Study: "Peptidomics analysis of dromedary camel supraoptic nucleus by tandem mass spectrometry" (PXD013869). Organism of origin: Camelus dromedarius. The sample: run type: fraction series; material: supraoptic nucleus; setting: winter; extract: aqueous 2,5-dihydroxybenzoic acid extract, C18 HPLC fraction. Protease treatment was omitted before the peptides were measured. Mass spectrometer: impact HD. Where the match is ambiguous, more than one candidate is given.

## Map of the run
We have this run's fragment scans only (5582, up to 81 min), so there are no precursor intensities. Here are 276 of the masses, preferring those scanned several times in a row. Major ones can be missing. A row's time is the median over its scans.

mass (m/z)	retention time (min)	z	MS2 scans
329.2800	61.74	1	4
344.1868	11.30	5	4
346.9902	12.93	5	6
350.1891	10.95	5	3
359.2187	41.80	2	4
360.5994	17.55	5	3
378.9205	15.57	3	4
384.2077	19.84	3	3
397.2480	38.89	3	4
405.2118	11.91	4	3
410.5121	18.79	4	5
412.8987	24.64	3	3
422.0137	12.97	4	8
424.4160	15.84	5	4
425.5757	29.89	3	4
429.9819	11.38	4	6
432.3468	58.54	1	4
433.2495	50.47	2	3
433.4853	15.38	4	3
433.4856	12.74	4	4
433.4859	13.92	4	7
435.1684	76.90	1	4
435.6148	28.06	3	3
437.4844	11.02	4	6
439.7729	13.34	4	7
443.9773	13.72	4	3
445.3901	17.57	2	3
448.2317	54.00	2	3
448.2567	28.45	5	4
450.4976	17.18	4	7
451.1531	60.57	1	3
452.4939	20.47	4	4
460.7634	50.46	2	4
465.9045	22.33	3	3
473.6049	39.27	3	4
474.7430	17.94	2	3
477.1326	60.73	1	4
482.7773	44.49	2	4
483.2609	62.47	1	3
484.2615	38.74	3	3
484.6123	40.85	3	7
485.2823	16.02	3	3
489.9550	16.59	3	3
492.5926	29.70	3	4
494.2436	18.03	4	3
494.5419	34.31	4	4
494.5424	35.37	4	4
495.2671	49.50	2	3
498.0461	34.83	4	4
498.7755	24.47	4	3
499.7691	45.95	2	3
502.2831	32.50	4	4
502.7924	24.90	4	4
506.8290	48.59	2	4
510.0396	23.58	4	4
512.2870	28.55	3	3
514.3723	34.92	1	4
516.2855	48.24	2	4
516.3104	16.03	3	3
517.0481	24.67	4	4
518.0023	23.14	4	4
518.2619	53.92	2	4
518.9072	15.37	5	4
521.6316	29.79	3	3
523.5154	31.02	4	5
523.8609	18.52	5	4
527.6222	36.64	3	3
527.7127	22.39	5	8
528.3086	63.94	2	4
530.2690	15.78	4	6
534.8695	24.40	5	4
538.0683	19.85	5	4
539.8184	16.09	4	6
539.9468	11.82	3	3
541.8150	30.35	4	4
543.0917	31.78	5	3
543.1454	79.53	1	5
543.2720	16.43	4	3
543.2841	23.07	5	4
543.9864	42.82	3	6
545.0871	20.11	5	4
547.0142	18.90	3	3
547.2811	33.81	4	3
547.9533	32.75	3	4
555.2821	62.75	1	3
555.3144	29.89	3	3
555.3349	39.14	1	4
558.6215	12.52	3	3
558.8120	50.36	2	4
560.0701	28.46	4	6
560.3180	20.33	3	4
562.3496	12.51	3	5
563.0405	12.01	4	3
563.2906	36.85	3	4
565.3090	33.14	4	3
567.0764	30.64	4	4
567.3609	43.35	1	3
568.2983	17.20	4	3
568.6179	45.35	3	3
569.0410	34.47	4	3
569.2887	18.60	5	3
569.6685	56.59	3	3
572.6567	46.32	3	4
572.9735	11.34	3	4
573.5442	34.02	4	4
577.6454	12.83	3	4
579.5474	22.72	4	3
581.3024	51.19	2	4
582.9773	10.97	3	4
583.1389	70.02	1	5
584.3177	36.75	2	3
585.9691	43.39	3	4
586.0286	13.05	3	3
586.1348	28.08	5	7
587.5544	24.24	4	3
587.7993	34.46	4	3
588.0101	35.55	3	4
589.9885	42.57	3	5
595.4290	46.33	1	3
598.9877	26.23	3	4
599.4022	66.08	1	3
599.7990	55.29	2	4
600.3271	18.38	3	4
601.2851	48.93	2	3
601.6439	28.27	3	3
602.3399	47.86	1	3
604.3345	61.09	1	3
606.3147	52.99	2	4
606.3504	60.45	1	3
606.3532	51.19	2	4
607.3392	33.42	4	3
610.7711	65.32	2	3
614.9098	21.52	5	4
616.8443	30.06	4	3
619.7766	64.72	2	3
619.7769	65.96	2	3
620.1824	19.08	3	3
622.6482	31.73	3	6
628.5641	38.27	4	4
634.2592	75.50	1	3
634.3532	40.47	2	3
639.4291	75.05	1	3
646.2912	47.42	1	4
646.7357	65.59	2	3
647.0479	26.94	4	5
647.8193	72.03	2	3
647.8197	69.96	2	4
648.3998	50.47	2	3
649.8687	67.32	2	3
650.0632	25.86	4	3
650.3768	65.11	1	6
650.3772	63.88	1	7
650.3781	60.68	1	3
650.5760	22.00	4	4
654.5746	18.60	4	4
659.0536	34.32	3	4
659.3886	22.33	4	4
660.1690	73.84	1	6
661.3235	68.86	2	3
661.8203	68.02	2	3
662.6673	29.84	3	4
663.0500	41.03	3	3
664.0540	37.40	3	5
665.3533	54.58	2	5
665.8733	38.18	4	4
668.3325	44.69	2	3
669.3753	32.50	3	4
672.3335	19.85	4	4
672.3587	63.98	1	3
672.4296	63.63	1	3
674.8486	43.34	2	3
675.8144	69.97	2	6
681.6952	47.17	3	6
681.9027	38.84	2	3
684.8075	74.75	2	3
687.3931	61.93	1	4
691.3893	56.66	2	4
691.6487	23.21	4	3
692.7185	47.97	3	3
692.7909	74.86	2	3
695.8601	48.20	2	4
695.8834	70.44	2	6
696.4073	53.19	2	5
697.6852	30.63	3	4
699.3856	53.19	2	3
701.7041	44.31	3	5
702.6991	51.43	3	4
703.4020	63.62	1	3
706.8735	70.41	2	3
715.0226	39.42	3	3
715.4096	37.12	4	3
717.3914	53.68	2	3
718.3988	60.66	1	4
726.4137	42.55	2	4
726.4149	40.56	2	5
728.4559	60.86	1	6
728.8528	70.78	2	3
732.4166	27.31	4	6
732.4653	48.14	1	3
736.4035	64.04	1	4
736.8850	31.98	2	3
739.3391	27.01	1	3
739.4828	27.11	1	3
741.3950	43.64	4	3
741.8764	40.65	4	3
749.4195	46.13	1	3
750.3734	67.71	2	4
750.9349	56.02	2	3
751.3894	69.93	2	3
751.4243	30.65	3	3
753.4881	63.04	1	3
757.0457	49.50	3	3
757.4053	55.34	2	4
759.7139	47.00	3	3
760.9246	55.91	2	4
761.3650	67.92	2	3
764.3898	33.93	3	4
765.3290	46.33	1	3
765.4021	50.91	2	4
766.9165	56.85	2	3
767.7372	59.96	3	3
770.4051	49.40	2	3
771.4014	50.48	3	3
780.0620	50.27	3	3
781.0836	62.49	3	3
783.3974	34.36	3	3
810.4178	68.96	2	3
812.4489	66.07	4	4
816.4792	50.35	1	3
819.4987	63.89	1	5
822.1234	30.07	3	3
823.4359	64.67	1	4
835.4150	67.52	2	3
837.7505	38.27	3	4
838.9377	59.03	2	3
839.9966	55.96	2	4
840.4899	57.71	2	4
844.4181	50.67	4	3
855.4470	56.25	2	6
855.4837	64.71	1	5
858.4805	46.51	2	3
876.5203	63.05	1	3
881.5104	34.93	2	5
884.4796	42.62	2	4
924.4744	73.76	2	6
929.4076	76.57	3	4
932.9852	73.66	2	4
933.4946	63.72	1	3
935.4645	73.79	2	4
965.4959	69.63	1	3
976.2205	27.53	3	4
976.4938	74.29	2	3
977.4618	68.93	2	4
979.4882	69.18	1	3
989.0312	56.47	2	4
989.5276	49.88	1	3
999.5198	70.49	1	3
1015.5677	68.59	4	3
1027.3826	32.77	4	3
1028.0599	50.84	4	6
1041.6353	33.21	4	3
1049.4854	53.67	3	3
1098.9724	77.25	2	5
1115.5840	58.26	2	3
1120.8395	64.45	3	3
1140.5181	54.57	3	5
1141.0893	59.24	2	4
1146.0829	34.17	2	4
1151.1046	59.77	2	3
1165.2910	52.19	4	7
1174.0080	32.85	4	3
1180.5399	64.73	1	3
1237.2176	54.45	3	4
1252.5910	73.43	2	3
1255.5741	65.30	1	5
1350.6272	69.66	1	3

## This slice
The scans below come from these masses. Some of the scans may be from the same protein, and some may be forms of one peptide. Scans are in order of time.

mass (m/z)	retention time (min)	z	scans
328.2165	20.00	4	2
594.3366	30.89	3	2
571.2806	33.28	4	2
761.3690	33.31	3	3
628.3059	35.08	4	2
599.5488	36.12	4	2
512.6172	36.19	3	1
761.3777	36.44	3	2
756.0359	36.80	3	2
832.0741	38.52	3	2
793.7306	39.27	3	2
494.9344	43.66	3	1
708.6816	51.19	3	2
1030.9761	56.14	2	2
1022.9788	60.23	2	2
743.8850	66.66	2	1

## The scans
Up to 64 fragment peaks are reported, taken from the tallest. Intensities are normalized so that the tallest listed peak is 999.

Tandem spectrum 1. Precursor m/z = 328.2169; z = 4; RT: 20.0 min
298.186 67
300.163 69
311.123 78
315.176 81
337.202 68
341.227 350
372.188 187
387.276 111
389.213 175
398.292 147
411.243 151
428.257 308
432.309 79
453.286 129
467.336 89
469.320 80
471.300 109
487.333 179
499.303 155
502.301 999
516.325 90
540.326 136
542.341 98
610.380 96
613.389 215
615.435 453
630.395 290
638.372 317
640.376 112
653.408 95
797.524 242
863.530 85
Proposed sequence: no peptide assigned

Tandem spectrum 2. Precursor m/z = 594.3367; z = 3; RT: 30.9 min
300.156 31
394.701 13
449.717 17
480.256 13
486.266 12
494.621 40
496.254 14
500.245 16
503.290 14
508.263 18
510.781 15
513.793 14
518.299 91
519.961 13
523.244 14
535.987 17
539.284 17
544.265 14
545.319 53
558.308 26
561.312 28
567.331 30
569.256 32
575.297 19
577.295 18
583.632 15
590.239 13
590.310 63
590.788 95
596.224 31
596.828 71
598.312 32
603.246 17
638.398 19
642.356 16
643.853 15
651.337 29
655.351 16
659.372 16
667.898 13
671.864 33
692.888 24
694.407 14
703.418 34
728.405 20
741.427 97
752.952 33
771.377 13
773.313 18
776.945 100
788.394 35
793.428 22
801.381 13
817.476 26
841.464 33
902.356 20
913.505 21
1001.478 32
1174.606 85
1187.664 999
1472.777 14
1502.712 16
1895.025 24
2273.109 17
Proposed sequence: VEAPKLKVQHKFVEE (0.99)
Peak assignments: 300.156 is b(3) | 394.701 is y(6)(2+) | 494.621 is y(12)(3+) | 508.263 is y(8)(2+) | 518.299 is y(13)(3+) | 523.244 is y(4) | 561.312 is y(14)(3+) | 651.337 is y(5) | 694.407 is b(12)-18(2+) | 703.418 is b(12)(2+) | 741.427 is y(12)(2+) | 752.952 is b(13)(2+) | 771.377 is y(6)-17 | 776.945 is y(13)(2+) | 788.394 is y(6) | 817.476 is b(14)(2+) | 841.464 is y(14)(2+)

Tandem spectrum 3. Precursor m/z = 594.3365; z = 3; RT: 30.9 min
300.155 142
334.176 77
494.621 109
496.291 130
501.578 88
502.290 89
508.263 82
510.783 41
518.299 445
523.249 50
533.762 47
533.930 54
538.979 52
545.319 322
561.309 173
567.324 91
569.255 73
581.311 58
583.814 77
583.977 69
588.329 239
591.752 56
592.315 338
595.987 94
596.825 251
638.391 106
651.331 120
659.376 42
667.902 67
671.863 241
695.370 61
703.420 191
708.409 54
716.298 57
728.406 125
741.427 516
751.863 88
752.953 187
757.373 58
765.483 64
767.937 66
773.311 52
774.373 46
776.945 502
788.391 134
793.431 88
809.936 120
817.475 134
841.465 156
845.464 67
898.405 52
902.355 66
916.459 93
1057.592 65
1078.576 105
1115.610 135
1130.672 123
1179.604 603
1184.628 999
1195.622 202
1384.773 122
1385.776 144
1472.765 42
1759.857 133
The same precursor as scan 2 and at about the same time. Recurring here: scan 2's y(5), y(6), y(8)(2+), y(12)(2+), y(12)(3+), y(13)(2+), y(13)(3+) and y(14)(2+).
Proposed sequence: VEAPKLKVQHKFVEE (0.99)
Peak assignments: 300.155 is b(3) | 494.621 is y(12)(3+) | 508.263 is y(8)(2+) | 518.299 is y(13)(3+) | 588.329 is p-18(3+) | 638.391 is b(6) | 651.331 is y(5) | 703.420 is b(12)(2+) | 741.427 is y(12)(2+) | 752.953 is b(13)(2+) | 767.937 is y(13)-18(2+) | 776.945 is y(13)(2+) | 788.391 is y(6) | 817.475 is b(14)(2+) | 841.465 is y(14)(2+) | 916.459 is y(7) | 1130.672 is b(10)

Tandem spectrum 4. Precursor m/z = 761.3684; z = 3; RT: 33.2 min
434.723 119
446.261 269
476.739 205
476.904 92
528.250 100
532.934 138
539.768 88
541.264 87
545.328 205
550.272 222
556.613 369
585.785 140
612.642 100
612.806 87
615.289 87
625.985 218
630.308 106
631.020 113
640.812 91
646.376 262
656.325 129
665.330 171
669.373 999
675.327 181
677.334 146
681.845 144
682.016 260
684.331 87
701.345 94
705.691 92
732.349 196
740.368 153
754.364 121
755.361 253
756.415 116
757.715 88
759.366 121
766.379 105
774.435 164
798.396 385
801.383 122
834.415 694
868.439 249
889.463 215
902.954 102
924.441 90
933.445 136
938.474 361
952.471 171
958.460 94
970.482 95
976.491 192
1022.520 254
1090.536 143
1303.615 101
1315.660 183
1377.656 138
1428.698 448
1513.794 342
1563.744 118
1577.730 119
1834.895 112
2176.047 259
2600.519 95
Proposed sequence: YSHYKQATVGDVNTERPGM(+15.99)L (0.55)
Peak assignments: 539.768 is b(9)(2+) | 675.327 is b(12)(2+) | 732.349 is b(13)(2+) | 755.361 is p-18(3+) | 933.445 is y(8)

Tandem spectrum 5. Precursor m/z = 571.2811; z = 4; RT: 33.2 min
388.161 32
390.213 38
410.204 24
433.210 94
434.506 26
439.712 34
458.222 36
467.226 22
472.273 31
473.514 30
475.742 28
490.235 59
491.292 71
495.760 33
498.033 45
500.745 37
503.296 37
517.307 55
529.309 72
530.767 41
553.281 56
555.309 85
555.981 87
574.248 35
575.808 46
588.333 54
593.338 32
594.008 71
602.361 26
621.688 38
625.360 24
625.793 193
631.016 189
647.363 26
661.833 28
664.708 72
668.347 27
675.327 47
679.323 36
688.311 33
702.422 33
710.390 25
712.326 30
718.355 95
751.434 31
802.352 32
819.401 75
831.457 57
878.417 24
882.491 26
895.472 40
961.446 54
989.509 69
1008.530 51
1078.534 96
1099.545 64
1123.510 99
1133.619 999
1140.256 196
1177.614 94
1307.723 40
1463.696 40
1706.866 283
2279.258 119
Proposed sequence: YSHYKQATVGDVNTERPGM(+15.99)L (0.85)
Peak assignments: 388.161 is b(3) | 410.204 is y(7)(2+) | 433.210 is y(4) | 439.712 is b(7)(2+) | 458.222 is y(8)-18(2+) | 467.226 is y(8)(2+) | 490.235 is b(8)(2+) | 530.767 is b(9)-18(2+) | 625.793 is b(11)(2+) | 675.327 is b(12)(2+) | 679.323 is b(5) | 718.355 is y(6) | 819.401 is y(7) | 878.417 is b(7) | 961.446 is b(8)-18 | 1078.534 is b(9) | 1463.696 is b(13)

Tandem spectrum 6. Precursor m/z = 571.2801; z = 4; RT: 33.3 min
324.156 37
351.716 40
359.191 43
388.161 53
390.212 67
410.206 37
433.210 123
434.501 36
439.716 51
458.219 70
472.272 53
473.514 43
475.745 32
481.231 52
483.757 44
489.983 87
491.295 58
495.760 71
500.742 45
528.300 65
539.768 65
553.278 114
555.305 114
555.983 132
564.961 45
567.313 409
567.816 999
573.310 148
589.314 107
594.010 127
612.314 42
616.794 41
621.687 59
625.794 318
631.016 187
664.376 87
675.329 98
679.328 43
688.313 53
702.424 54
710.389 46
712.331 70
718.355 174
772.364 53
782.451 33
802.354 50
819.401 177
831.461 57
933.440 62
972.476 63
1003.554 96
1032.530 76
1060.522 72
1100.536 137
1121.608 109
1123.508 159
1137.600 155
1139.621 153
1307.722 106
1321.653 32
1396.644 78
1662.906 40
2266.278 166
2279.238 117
The same precursor as scan 5 and at about the same time. Shared peaks include that scan's b(5), b(7)(2+), b(11)(2+), b(12)(2+), y(4), y(6), y(7) and y(7)(2+).
Proposed sequence: YSHYKQATVGDVNTERPGM(+15.99)L (0.95)
Peak assignments: 388.161 is b(3) | 410.206 is y(7)(2+) | 433.210 is y(4) | 439.716 is b(7)(2+) | 458.219 is y(8)-18(2+) | 481.231 is b(8)-18(2+) | 539.768 is b(9)(2+) | 589.314 is y(5) | 616.794 is b(11)-18(2+) | 625.794 is b(11)(2+) | 675.329 is b(12)(2+) | 679.328 is b(5) | 718.355 is y(6) | 819.401 is y(7) | 933.440 is y(8) | 1032.530 is y(9) | 1060.522 is b(9)-18

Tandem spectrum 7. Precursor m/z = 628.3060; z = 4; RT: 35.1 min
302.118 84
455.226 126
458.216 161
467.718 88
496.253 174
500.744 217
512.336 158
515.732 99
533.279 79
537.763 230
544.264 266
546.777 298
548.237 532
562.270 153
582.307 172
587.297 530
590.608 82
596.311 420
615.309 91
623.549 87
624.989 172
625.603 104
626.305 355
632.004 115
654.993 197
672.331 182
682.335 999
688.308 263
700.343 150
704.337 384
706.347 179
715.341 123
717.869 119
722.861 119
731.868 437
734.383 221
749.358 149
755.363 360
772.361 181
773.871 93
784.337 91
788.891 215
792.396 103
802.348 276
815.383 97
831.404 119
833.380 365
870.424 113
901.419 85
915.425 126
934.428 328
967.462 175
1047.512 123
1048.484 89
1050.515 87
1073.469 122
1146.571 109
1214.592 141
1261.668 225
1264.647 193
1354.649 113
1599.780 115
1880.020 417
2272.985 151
Proposed sequence: IYSHYKQATVGDVNTERPGM(+15.99)LD (0.95)
Peak assignments: 302.118 is PGM(+15.99) internal | 455.226 is b(12)(3+) | 458.216 is RPGM(+15.99) internal | 467.718 is y(8)(2+) | 496.253 is b(8)(2+) | 515.732 is y(9)-18(2+) | 546.777 is b(9)(2+) | 548.237 is y(5) | 596.311 is b(10)(2+) | 654.993 is b(17)(3+) | 682.335 is b(12)(2+) | 704.337 is y(6) | 706.347 is b(19)(3+) | 722.861 is b(13)-18(2+) | 731.868 is b(13)(2+) | 755.363 is b(20)(3+) | 788.891 is b(14)(2+) | 792.396 is b(6) | 833.380 is y(7) | 934.428 is y(8) | 1050.515 is b(19)-17(2+) | 1354.649 is y(13)-64

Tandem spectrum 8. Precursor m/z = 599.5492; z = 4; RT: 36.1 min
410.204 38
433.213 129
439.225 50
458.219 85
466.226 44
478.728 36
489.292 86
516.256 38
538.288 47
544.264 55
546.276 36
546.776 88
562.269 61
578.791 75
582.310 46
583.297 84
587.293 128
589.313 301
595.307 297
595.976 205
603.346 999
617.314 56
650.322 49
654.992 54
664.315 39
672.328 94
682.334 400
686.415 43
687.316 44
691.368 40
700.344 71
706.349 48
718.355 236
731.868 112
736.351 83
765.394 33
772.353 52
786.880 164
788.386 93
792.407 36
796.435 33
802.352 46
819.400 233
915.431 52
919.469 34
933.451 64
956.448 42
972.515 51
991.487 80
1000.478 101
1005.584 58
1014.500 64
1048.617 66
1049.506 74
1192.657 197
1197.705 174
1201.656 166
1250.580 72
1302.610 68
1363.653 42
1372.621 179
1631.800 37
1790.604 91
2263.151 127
Against scan 5, the neutral mass is about 113.07 Da heavier. The peaks in common include that scan's y(4), y(6), y(7) and y(7)(2+). Moved by the same mass, divided by the ion's charge: that scan's b(5) to 792.407 (b(6) here), b(7) to 991.487 (b(8) here), b(8)(2+) to 546.776 (b(9)(2+) here), b(11)(2+) to 682.334 (b(12)(2+) here), b(12)(2+) to 731.868 (b(13)(2+) here).
Proposed sequence: IYSHYKQATVGDVNTERPGM(+15.99)L (0.95)
Peak assignments: 410.204 is y(7)(2+) | 433.213 is y(4) | 458.219 is y(8)-18(2+) | 516.256 is SHYK internal | 546.776 is b(9)(2+) | 589.313 is y(5) | 654.992 is b(17)(3+) | 664.315 is b(5) | 682.334 is b(12)(2+) | 700.344 is y(6)-18 | 706.349 is b(19)(3+) | 718.355 is y(6) | 731.868 is b(13)(2+) | 792.407 is b(6) | 819.400 is y(7) | 915.431 is y(8)-18 | 933.451 is y(8) | 991.487 is b(8) | 1014.500 is y(9)-18 | 1363.653 is b(12)

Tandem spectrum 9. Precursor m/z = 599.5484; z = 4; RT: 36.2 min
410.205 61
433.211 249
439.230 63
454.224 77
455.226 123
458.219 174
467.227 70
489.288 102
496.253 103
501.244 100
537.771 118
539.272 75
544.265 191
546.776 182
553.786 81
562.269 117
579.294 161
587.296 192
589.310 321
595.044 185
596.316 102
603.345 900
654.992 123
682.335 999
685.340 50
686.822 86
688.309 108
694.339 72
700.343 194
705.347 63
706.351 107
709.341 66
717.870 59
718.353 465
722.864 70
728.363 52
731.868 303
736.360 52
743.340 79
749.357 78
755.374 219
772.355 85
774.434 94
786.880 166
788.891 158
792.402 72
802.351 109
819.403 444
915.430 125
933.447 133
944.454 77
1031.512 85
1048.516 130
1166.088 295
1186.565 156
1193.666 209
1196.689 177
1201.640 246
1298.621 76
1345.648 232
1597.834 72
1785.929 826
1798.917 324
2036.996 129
Same precursor as scan 8 and at about the same time. Recurring here: scan 8's b(17)(3+), b(19)(3+), y(4), y(5), y(6), y(7), y(7)(2+) and y(8).
Proposed sequence: IYSHYKQATVGDVNTERPGM(+15.99)L (0.95)
Peak assignments: 410.205 is y(7)(2+) | 433.211 is y(4) | 455.226 is b(12)(3+) | 458.219 is y(8)-18(2+) | 467.227 is y(8)(2+) | 496.253 is b(8)(2+) | 501.244 is b(4) | 537.771 is b(9)-18(2+) | 546.776 is b(9)(2+) | 589.310 is y(5) | 595.044 is p-18(4+) | 596.316 is b(10)(2+) | 654.992 is b(17)(3+) | 682.335 is b(12)(2+) | 700.343 is y(6)-18 | 706.351 is b(19)(3+) | 718.353 is y(6) | 722.864 is b(13)-18(2+) | 731.868 is b(13)(2+) | 788.891 is b(14)(2+) | 792.402 is b(6) | 819.403 is y(7) | 915.430 is y(8)-18 | 933.447 is y(8) | 1345.648 is b(12)-18

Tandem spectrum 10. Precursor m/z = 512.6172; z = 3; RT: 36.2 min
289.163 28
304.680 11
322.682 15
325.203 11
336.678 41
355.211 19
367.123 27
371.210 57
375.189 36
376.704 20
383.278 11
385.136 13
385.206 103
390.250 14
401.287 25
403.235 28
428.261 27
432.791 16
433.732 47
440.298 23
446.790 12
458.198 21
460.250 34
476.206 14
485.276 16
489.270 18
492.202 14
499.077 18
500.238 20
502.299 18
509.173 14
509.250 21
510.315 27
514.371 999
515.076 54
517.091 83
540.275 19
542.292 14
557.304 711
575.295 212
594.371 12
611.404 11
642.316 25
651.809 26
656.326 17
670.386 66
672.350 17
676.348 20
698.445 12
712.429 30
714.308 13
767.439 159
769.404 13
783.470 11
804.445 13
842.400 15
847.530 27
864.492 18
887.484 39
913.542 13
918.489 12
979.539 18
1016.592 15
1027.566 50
Proposed sequence: SLARM(+15.99)PPPLPARVD (0.99)
Peak assignments: 336.678 is b(6)(2+) | 385.206 is b(7)(2+) | 428.261 is b(4) | 433.732 is b(8)(2+) | 460.250 is y(4) | 502.299 is PPPLP internal | 540.275 is y(5)-17 | 557.304 is y(5) | 575.295 is b(5) | 670.386 is y(6) | 672.350 is b(6) | 767.439 is y(7) | 769.404 is b(7) | 864.492 is y(8) | 979.539 is b(9)

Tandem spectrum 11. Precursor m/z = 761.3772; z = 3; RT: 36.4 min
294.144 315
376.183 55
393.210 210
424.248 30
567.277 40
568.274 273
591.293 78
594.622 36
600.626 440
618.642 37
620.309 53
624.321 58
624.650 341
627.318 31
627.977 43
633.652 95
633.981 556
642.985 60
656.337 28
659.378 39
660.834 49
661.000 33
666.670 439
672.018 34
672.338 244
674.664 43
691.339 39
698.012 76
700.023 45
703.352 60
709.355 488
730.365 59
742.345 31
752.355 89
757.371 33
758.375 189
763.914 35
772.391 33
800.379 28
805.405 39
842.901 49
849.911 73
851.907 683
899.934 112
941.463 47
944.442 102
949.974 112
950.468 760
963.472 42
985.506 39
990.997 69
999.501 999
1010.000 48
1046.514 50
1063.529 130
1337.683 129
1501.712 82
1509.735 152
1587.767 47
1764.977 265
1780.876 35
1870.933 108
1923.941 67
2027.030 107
Proposed sequence: FIYSHYKQATVGDVNTERPG (0.90)
Peak assignments: 620.309 is b(10)(2+) | 660.834 is b(11)-18(2+) | 672.338 is y(13)(2+) | 674.664 is y(18)(3+) | 772.391 is y(7) | 805.405 is b(14)(2+) | 944.442 is y(9) | 1046.514 is b(18)-18(2+)

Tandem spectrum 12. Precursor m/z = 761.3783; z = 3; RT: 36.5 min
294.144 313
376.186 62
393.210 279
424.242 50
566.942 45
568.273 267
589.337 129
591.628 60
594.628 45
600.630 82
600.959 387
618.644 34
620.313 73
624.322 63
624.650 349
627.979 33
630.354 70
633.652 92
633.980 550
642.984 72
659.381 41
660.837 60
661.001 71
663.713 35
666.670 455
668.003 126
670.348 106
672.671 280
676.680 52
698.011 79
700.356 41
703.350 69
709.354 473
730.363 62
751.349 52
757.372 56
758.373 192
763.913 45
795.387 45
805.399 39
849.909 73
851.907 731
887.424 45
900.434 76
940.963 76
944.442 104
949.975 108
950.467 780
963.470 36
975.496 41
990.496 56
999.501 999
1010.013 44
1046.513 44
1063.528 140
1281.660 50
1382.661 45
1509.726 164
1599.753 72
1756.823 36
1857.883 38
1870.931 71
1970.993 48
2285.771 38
Same precursor as scan 11 and at about the same time. Shared peaks include scan 11's b(10)(2+), b(14)(2+) and y(9).
Proposed sequence: FIYSHYKQATVGDVNTERPG (0.60)
Peak assignments: 620.313 is b(10)(2+) | 660.837 is b(11)-18(2+) | 805.399 is b(14)(2+) | 887.424 is y(8) | 944.442 is y(9) | 1046.513 is b(18)-18(2+)

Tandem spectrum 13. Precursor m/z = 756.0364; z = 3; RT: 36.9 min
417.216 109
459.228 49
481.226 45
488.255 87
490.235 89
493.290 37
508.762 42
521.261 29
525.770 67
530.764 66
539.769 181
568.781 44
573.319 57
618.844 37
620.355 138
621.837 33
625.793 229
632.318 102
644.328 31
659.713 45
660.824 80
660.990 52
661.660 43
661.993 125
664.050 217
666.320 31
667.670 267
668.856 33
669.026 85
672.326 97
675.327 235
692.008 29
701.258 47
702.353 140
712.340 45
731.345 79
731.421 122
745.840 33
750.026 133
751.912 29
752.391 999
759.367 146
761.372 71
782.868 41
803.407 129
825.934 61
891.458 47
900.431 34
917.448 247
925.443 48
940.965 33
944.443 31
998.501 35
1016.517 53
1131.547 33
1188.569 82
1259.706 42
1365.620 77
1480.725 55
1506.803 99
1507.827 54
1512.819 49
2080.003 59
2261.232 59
Against scan 6, the neutral mass is about 16.00 Da lighter. The peaks in common include that scan's b(9)(2+), b(11)(2+) and b(12)(2+). Shifted by that mass: that scan's y(4) to 417.216, y(5) to 573.319, y(6) to 702.353, y(7) to 803.407, y(8) to 917.448.
Proposed sequence: YSHYKQATVGDVNTERPGML (0.90)
Peak assignments: 417.216 is y(4) | 459.228 is y(8)(2+) | 481.226 is b(8)-18(2+) | 490.235 is b(8)(2+) | 508.762 is y(9)(2+) | 530.764 is b(9)-18(2+) | 539.769 is b(9)(2+) | 573.319 is y(5) | 625.793 is b(11)(2+) | 666.320 is b(12)-18(2+) | 675.327 is b(12)(2+) | 702.353 is y(6) | 750.026 is p-18(3+) | 782.868 is b(14)(2+) | 803.407 is y(7) | 900.431 is y(8)-17 | 917.448 is y(8) | 925.443 is b(16)(2+) | 998.501 is y(9)-18 | 1016.517 is y(9) | 1131.547 is y(10) | 1188.569 is y(11)

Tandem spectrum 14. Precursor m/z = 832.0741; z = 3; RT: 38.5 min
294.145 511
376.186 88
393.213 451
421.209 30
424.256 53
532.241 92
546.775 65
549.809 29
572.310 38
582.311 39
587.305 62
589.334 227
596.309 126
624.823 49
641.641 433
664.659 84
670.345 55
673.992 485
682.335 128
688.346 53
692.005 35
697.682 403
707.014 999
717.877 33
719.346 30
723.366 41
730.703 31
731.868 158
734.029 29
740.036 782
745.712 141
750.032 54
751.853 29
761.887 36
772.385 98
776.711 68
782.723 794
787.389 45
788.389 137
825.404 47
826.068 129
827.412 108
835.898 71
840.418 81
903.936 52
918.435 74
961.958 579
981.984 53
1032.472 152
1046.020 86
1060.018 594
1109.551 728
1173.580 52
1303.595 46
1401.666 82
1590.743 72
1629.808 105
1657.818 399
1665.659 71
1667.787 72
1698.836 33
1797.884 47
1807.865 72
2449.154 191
Relative to scan 7, this peptide measures about 15.99 Da lighter. Recurring here: scan 7's b(9)(2+), b(10)(2+), b(12)(2+) and b(13)(2+). Moved by the same mass: that scan's y(5) to 532.241, y(6) to 688.346, y(8) to 918.435.
Proposed sequence: IYSHYKQATVGDVNTERPGMLD (0.90)
Peak assignments: 532.241 is y(5) | 546.775 is b(9)(2+) | 587.305 is b(10)-18(2+) | 596.309 is b(10)(2+) | 624.823 is b(11)(2+) | 682.335 is b(12)(2+) | 688.346 is y(6) | 723.366 is b(13)-17(2+) | 731.868 is b(13)(2+) | 826.068 is p-18(3+) | 903.936 is b(16)(2+) | 918.435 is y(8) | 981.984 is b(17)(2+) | 1032.472 is y(9) | 1303.595 is y(12)

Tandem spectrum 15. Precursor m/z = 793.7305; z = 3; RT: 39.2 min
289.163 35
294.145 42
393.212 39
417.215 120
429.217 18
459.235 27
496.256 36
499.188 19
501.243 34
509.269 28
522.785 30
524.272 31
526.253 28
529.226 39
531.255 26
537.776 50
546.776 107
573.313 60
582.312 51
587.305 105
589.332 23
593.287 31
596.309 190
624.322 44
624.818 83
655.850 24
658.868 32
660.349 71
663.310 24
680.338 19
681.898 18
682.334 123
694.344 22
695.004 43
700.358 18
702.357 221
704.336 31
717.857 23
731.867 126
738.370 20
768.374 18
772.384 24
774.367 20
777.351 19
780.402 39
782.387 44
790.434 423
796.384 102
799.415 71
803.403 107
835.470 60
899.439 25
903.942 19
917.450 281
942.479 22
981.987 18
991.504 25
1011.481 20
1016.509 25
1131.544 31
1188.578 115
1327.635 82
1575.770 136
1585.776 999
Against scan 9, this peptide measures about 15.99 Da lighter. The peaks in common include scan 9's b(4), b(8)(2+), b(9)(2+), b(10)(2+), b(12)(2+) and b(13)(2+). Moved by the same mass: that scan's y(4) to 417.215, y(5) to 573.313, y(6) to 702.357, y(7) to 803.403, y(8) to 917.450.
Proposed sequence: IYSHYKQATVGDVNTERPGML (0.99)
Peak assignments: 417.215 is y(4) | 459.235 is y(8)(2+) | 496.256 is b(8)(2+) | 501.243 is b(4) | 537.776 is b(9)-18(2+) | 546.776 is b(9)(2+) | 573.313 is y(5) | 587.305 is b(10)-18(2+) | 596.309 is b(10)(2+) | 624.818 is b(11)(2+) | 682.334 is b(12)(2+) | 702.357 is y(6) | 731.867 is b(13)(2+) | 803.403 is y(7) | 899.439 is y(8)-18 | 903.942 is b(16)(2+) | 917.450 is y(8) | 981.987 is b(17)(2+) | 991.504 is b(8) | 1016.509 is y(9) | 1131.544 is y(10) | 1188.578 is y(11)

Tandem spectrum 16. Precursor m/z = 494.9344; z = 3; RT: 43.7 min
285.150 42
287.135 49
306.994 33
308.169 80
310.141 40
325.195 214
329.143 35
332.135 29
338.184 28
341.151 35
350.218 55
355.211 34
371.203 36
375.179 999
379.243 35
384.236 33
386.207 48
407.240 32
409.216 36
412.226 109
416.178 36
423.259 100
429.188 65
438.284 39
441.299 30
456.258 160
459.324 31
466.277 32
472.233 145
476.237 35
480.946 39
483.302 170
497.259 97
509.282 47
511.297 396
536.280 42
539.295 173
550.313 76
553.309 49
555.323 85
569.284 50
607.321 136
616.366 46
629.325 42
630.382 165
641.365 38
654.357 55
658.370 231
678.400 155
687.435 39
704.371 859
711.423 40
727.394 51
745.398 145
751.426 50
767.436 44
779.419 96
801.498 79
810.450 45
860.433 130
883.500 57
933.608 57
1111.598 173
Proposed sequence: ARM(+15.99)PPPLPARVDF (0.99)
Peak assignments: 285.150 is b(5)(2+) | 325.195 is PAR internal | 371.203 is RVD internal | 375.179 is b(3) | 438.284 is LPAR internal | 472.233 is b(4) | 536.280 is y(4) | 539.295 is PARVD internal | 569.284 is b(5) | 607.321 is y(5) | 704.371 is y(6) | 751.426 is a(7) | 779.419 is b(7)

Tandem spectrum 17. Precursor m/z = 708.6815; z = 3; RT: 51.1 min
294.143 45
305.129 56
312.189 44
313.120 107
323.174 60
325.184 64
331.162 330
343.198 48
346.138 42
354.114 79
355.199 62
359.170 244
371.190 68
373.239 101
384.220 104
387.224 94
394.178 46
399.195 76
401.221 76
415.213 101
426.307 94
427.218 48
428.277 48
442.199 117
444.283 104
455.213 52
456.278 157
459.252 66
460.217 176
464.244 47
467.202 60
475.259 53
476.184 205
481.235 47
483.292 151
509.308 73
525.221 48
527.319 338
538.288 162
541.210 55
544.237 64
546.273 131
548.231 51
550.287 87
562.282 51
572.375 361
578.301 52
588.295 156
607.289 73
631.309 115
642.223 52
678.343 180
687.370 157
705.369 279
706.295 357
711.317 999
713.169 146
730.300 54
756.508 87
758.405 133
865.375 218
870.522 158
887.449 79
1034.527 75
Proposed sequence: PNFTFEEPKFEAVEKPQS (0.99)
Peak assignments: 331.162 is y(3) | 355.199 is EPK internal | 359.170 is b(3) | 371.190 is y(7)-17(2+) | 459.252 is y(4) | 460.217 is b(4) | 588.295 is y(5) | 607.289 is b(5) | 687.370 is y(6) | 758.405 is y(7) | 865.375 is b(7) | 887.449 is y(8) | 1034.527 is y(9)

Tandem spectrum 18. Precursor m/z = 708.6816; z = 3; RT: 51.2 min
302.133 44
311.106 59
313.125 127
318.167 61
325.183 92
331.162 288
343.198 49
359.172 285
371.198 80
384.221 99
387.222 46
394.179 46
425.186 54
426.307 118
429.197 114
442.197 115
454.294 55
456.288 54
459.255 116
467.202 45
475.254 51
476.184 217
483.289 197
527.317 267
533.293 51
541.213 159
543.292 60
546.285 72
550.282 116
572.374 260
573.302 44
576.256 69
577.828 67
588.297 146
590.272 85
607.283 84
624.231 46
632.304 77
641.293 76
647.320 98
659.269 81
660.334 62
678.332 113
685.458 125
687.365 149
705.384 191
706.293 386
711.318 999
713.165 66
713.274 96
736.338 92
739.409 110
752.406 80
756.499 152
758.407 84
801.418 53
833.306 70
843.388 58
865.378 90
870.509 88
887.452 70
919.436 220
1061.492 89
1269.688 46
Same precursor as scan 17 and at about the same time. Shared peaks include that scan's b(5), b(7), y(3), y(4), y(5), y(6), y(7) and y(8).
Proposed sequence: PNFTFEEPKFEAVEKPQS (0.99)
Peak assignments: 331.162 is y(3) | 359.172 is b(3) | 371.198 is y(7)-17(2+) | 429.197 is EAVE internal | 459.255 is y(4) | 573.302 is y(10)-17(2+) | 588.297 is y(5) | 590.272 is b(5)-17 | 607.283 is b(5) | 687.365 is y(6) | 736.338 is b(6) | 758.407 is y(7) | 865.378 is b(7) | 887.452 is y(8)

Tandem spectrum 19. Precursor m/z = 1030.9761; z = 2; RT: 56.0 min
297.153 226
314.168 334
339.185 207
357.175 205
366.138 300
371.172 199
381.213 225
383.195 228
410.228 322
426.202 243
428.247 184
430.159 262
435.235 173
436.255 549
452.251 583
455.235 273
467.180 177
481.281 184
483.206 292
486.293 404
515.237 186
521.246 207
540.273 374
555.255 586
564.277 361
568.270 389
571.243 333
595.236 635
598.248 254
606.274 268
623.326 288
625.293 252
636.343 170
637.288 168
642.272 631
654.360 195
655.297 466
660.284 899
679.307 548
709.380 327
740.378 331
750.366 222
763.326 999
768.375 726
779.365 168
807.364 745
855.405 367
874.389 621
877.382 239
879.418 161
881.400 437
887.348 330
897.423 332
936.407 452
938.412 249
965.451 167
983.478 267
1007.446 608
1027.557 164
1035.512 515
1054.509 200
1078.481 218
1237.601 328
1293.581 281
Proposed sequence: ALEPEDLSQAAEQDEM(+15.99)RL (0.99)
Peak assignments: 314.168 is b(3) | 435.235 is y(3) | 540.273 is b(5) | 564.277 is y(4) | 637.288 is b(6)-18 | 655.297 is b(6) | 679.307 is y(5) | 740.378 is a(7) | 750.366 is b(7)-18 | 768.375 is b(7) | 807.364 is y(6) | 855.405 is b(8) | 874.389 is y(15)(2+) | 936.407 is y(7) | 965.451 is b(9)-18 | 983.478 is b(9) | 1007.446 is y(8) | 1054.509 is b(10) | 1078.481 is y(9) | 1293.581 is y(11)

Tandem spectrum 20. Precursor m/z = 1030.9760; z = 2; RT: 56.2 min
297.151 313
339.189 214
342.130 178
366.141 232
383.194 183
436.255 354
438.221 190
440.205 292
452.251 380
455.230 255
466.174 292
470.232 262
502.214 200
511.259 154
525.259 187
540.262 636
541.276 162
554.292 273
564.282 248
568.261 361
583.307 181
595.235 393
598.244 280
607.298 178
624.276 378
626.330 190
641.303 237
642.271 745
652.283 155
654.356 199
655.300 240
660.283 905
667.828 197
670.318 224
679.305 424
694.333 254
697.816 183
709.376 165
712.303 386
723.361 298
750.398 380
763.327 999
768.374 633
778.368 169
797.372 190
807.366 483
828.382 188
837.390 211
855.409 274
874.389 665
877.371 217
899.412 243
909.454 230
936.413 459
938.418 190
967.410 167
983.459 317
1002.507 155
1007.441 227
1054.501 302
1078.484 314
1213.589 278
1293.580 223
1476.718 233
The same precursor as scan 19 and at about the same time. Shared peaks include scan 19's y(4), y(5), y(6), y(7), y(8), y(9), y(11) and y(15)(2+).
Proposed sequence: ALEPEDLSQAAEQDEM(+15.99)RL (0.99)
Peak assignments: 342.130 is PED internal | 540.262 is b(5) | 564.282 is y(4) | 655.300 is b(6) | 679.305 is y(5) | 768.374 is b(7) | 807.366 is y(6) | 837.390 is b(8)-18 | 855.409 is b(8) | 874.389 is y(15)(2+) | 936.413 is y(7) | 983.459 is b(9) | 1007.441 is y(8) | 1054.501 is b(10) | 1078.484 is y(9) | 1293.580 is y(11)

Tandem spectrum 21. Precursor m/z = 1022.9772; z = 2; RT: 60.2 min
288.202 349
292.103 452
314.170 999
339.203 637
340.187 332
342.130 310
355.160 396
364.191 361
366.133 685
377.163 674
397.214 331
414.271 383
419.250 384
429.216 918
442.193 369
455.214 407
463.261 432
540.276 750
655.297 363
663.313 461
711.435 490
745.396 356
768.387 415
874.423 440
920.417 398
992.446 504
Relative to scan 20, the neutral mass is about 16.00 Da lighter. The peaks in common include scan 20's b(6) and b(7). Moved by the same mass: that scan's y(5) to 663.313, y(7) to 920.417.
Proposed sequence: ALEPEDLSQAAEQDEMRL (0.90)
Peak assignments: 288.202 is y(2) | 314.170 is b(3) | 340.187 is LEP internal | 342.130 is PED internal | 419.250 is y(3) | 455.214 is PEDL internal | 540.276 is b(5) | 655.297 is b(6) | 663.313 is y(5) | 768.387 is b(7) | 920.417 is y(7)

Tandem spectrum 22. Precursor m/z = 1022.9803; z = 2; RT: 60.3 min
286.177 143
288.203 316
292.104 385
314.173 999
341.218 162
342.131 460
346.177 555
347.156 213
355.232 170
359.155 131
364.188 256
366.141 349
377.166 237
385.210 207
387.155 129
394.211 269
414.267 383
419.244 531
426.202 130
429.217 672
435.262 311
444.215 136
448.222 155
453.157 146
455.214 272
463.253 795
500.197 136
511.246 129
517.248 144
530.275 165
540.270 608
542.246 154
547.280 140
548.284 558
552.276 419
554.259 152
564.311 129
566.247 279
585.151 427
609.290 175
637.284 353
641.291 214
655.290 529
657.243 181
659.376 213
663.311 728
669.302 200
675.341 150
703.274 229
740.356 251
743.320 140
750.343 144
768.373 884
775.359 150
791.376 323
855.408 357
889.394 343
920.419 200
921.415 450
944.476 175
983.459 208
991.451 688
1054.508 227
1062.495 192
The same precursor as scan 21 and at about the same time. Shared peaks include scan 21's b(3), b(5), b(6), b(7), y(2), y(3), y(5) and y(7).
Proposed sequence: ALEPEDLSQAAEQDEMRL (0.99)
Peak assignments: 286.177 is a(3) | 288.203 is y(2) | 314.173 is b(3) | 342.131 is PED internal | 419.244 is y(3) | 455.214 is PEDL internal | 530.275 is y(4)-18 | 540.270 is b(5) | 542.246 is PEDLS internal | 548.284 is y(4) | 637.284 is b(6)-18 | 655.290 is b(6) | 663.311 is y(5) | 768.373 is b(7) | 791.376 is y(6) | 855.408 is b(8) | 920.419 is y(7) | 983.459 is b(9) | 991.451 is y(8) | 1054.508 is b(10) | 1062.495 is y(9)

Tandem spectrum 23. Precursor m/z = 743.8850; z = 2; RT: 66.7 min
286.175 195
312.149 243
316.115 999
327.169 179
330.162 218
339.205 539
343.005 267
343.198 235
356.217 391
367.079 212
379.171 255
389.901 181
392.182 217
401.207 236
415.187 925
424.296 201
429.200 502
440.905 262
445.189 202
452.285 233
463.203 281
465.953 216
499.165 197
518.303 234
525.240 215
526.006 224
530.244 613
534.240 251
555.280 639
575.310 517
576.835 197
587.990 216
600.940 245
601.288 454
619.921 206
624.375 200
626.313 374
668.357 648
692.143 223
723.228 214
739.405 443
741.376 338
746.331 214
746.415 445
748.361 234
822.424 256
Proposed sequence: LESPQLATLAEDVT (0.90)
Peak assignments: 286.175 is LAT internal | 316.115 is AED internal | 330.162 is b(3) | 339.205 is PQL internal | 429.200 is LAED internal | 445.189 is y(4)-18 | 463.203 is y(4) | 534.240 is y(5) | 555.280 is b(5) | 624.375 is PQLATL internal | 668.357 is b(6) | 739.405 is b(7) | 748.361 is y(7) | 822.424 is b(8)-18

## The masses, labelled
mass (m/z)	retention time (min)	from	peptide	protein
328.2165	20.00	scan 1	unknown	-
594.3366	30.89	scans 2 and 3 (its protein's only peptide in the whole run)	VEAPKLKVQHKFVEE	Neurofilament medium polypeptide (A0A5N4CCI6) (rests on one peptide)
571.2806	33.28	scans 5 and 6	YSHYKQATVGDVNTERPGM(+15.99)L	Acyl-CoA-binding protein (A0A5N4E7I5)
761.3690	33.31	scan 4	YSHYKQATVGDVNTERPGM(+15.99)L (uncertain)	Acyl-CoA-binding protein (A0A5N4E7I5), if the peptide is right
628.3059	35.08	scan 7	IYSHYKQATVGDVNTERPGM(+15.99)LD	Acyl-CoA-binding protein (A0A5N4E7I5)
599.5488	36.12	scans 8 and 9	IYSHYKQATVGDVNTERPGM(+15.99)L	Acyl-CoA-binding protein (A0A5N4E7I5)
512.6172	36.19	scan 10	SLARM(+15.99)PPPLPARVD	Glial fibrillary acidic protein (A0A5N4D3W8)
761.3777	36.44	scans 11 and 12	FIYSHYKQATVGDVNTERPG	Acyl-CoA-binding protein (A0A5N4E7I5)
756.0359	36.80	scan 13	YSHYKQATVGDVNTERPGML	Acyl-CoA-binding protein (A0A5N4E7I5)
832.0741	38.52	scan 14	IYSHYKQATVGDVNTERPGMLD	Acyl-CoA-binding protein (A0A5N4E7I5)
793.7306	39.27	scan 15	IYSHYKQATVGDVNTERPGML	Acyl-CoA-binding protein (A0A5N4E7I5)
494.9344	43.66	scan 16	ARM(+15.99)PPPLPARVDF	Glial fibrillary acidic protein (A0A5N4D3W8)
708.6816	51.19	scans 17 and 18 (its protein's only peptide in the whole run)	PNFTFEEPKFEAVEKPQS	ATP synthase peripheral stalk subunit F6, mitochondrial (A0A5N4EK76) (rests on one peptide)
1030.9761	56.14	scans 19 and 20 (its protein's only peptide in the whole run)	ALEPEDLSQAAEQDEM(+15.99)RL	Somatostatin (A0A5N4EHR1) (rests on one peptide)
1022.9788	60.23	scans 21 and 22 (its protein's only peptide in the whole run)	ALEPEDLSQAAEQDEMRL	Somatostatin (A0A5N4EHR1) (rests on one peptide)
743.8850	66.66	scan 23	LESPQLATLAEDVT	Microtubule-associated protein (A0A5N4E6K7)

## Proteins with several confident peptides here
- Scans 5, 6, 7, 8, 9, 11, 13, 14 and 15: 4 peptides of Acyl-CoA-binding protein (Cadr_000006694, A0A5N4E7I5). These scans cover residues 27-49 of its 87 residues. Scans 4 and 12 may belong here too.
- Scans 10 and 16: 2 peptides of Glial fibrillary acidic protein (Cadr_000019499, A0A5N4D3W8). These scans cover residues 67-81 of its 461 residues.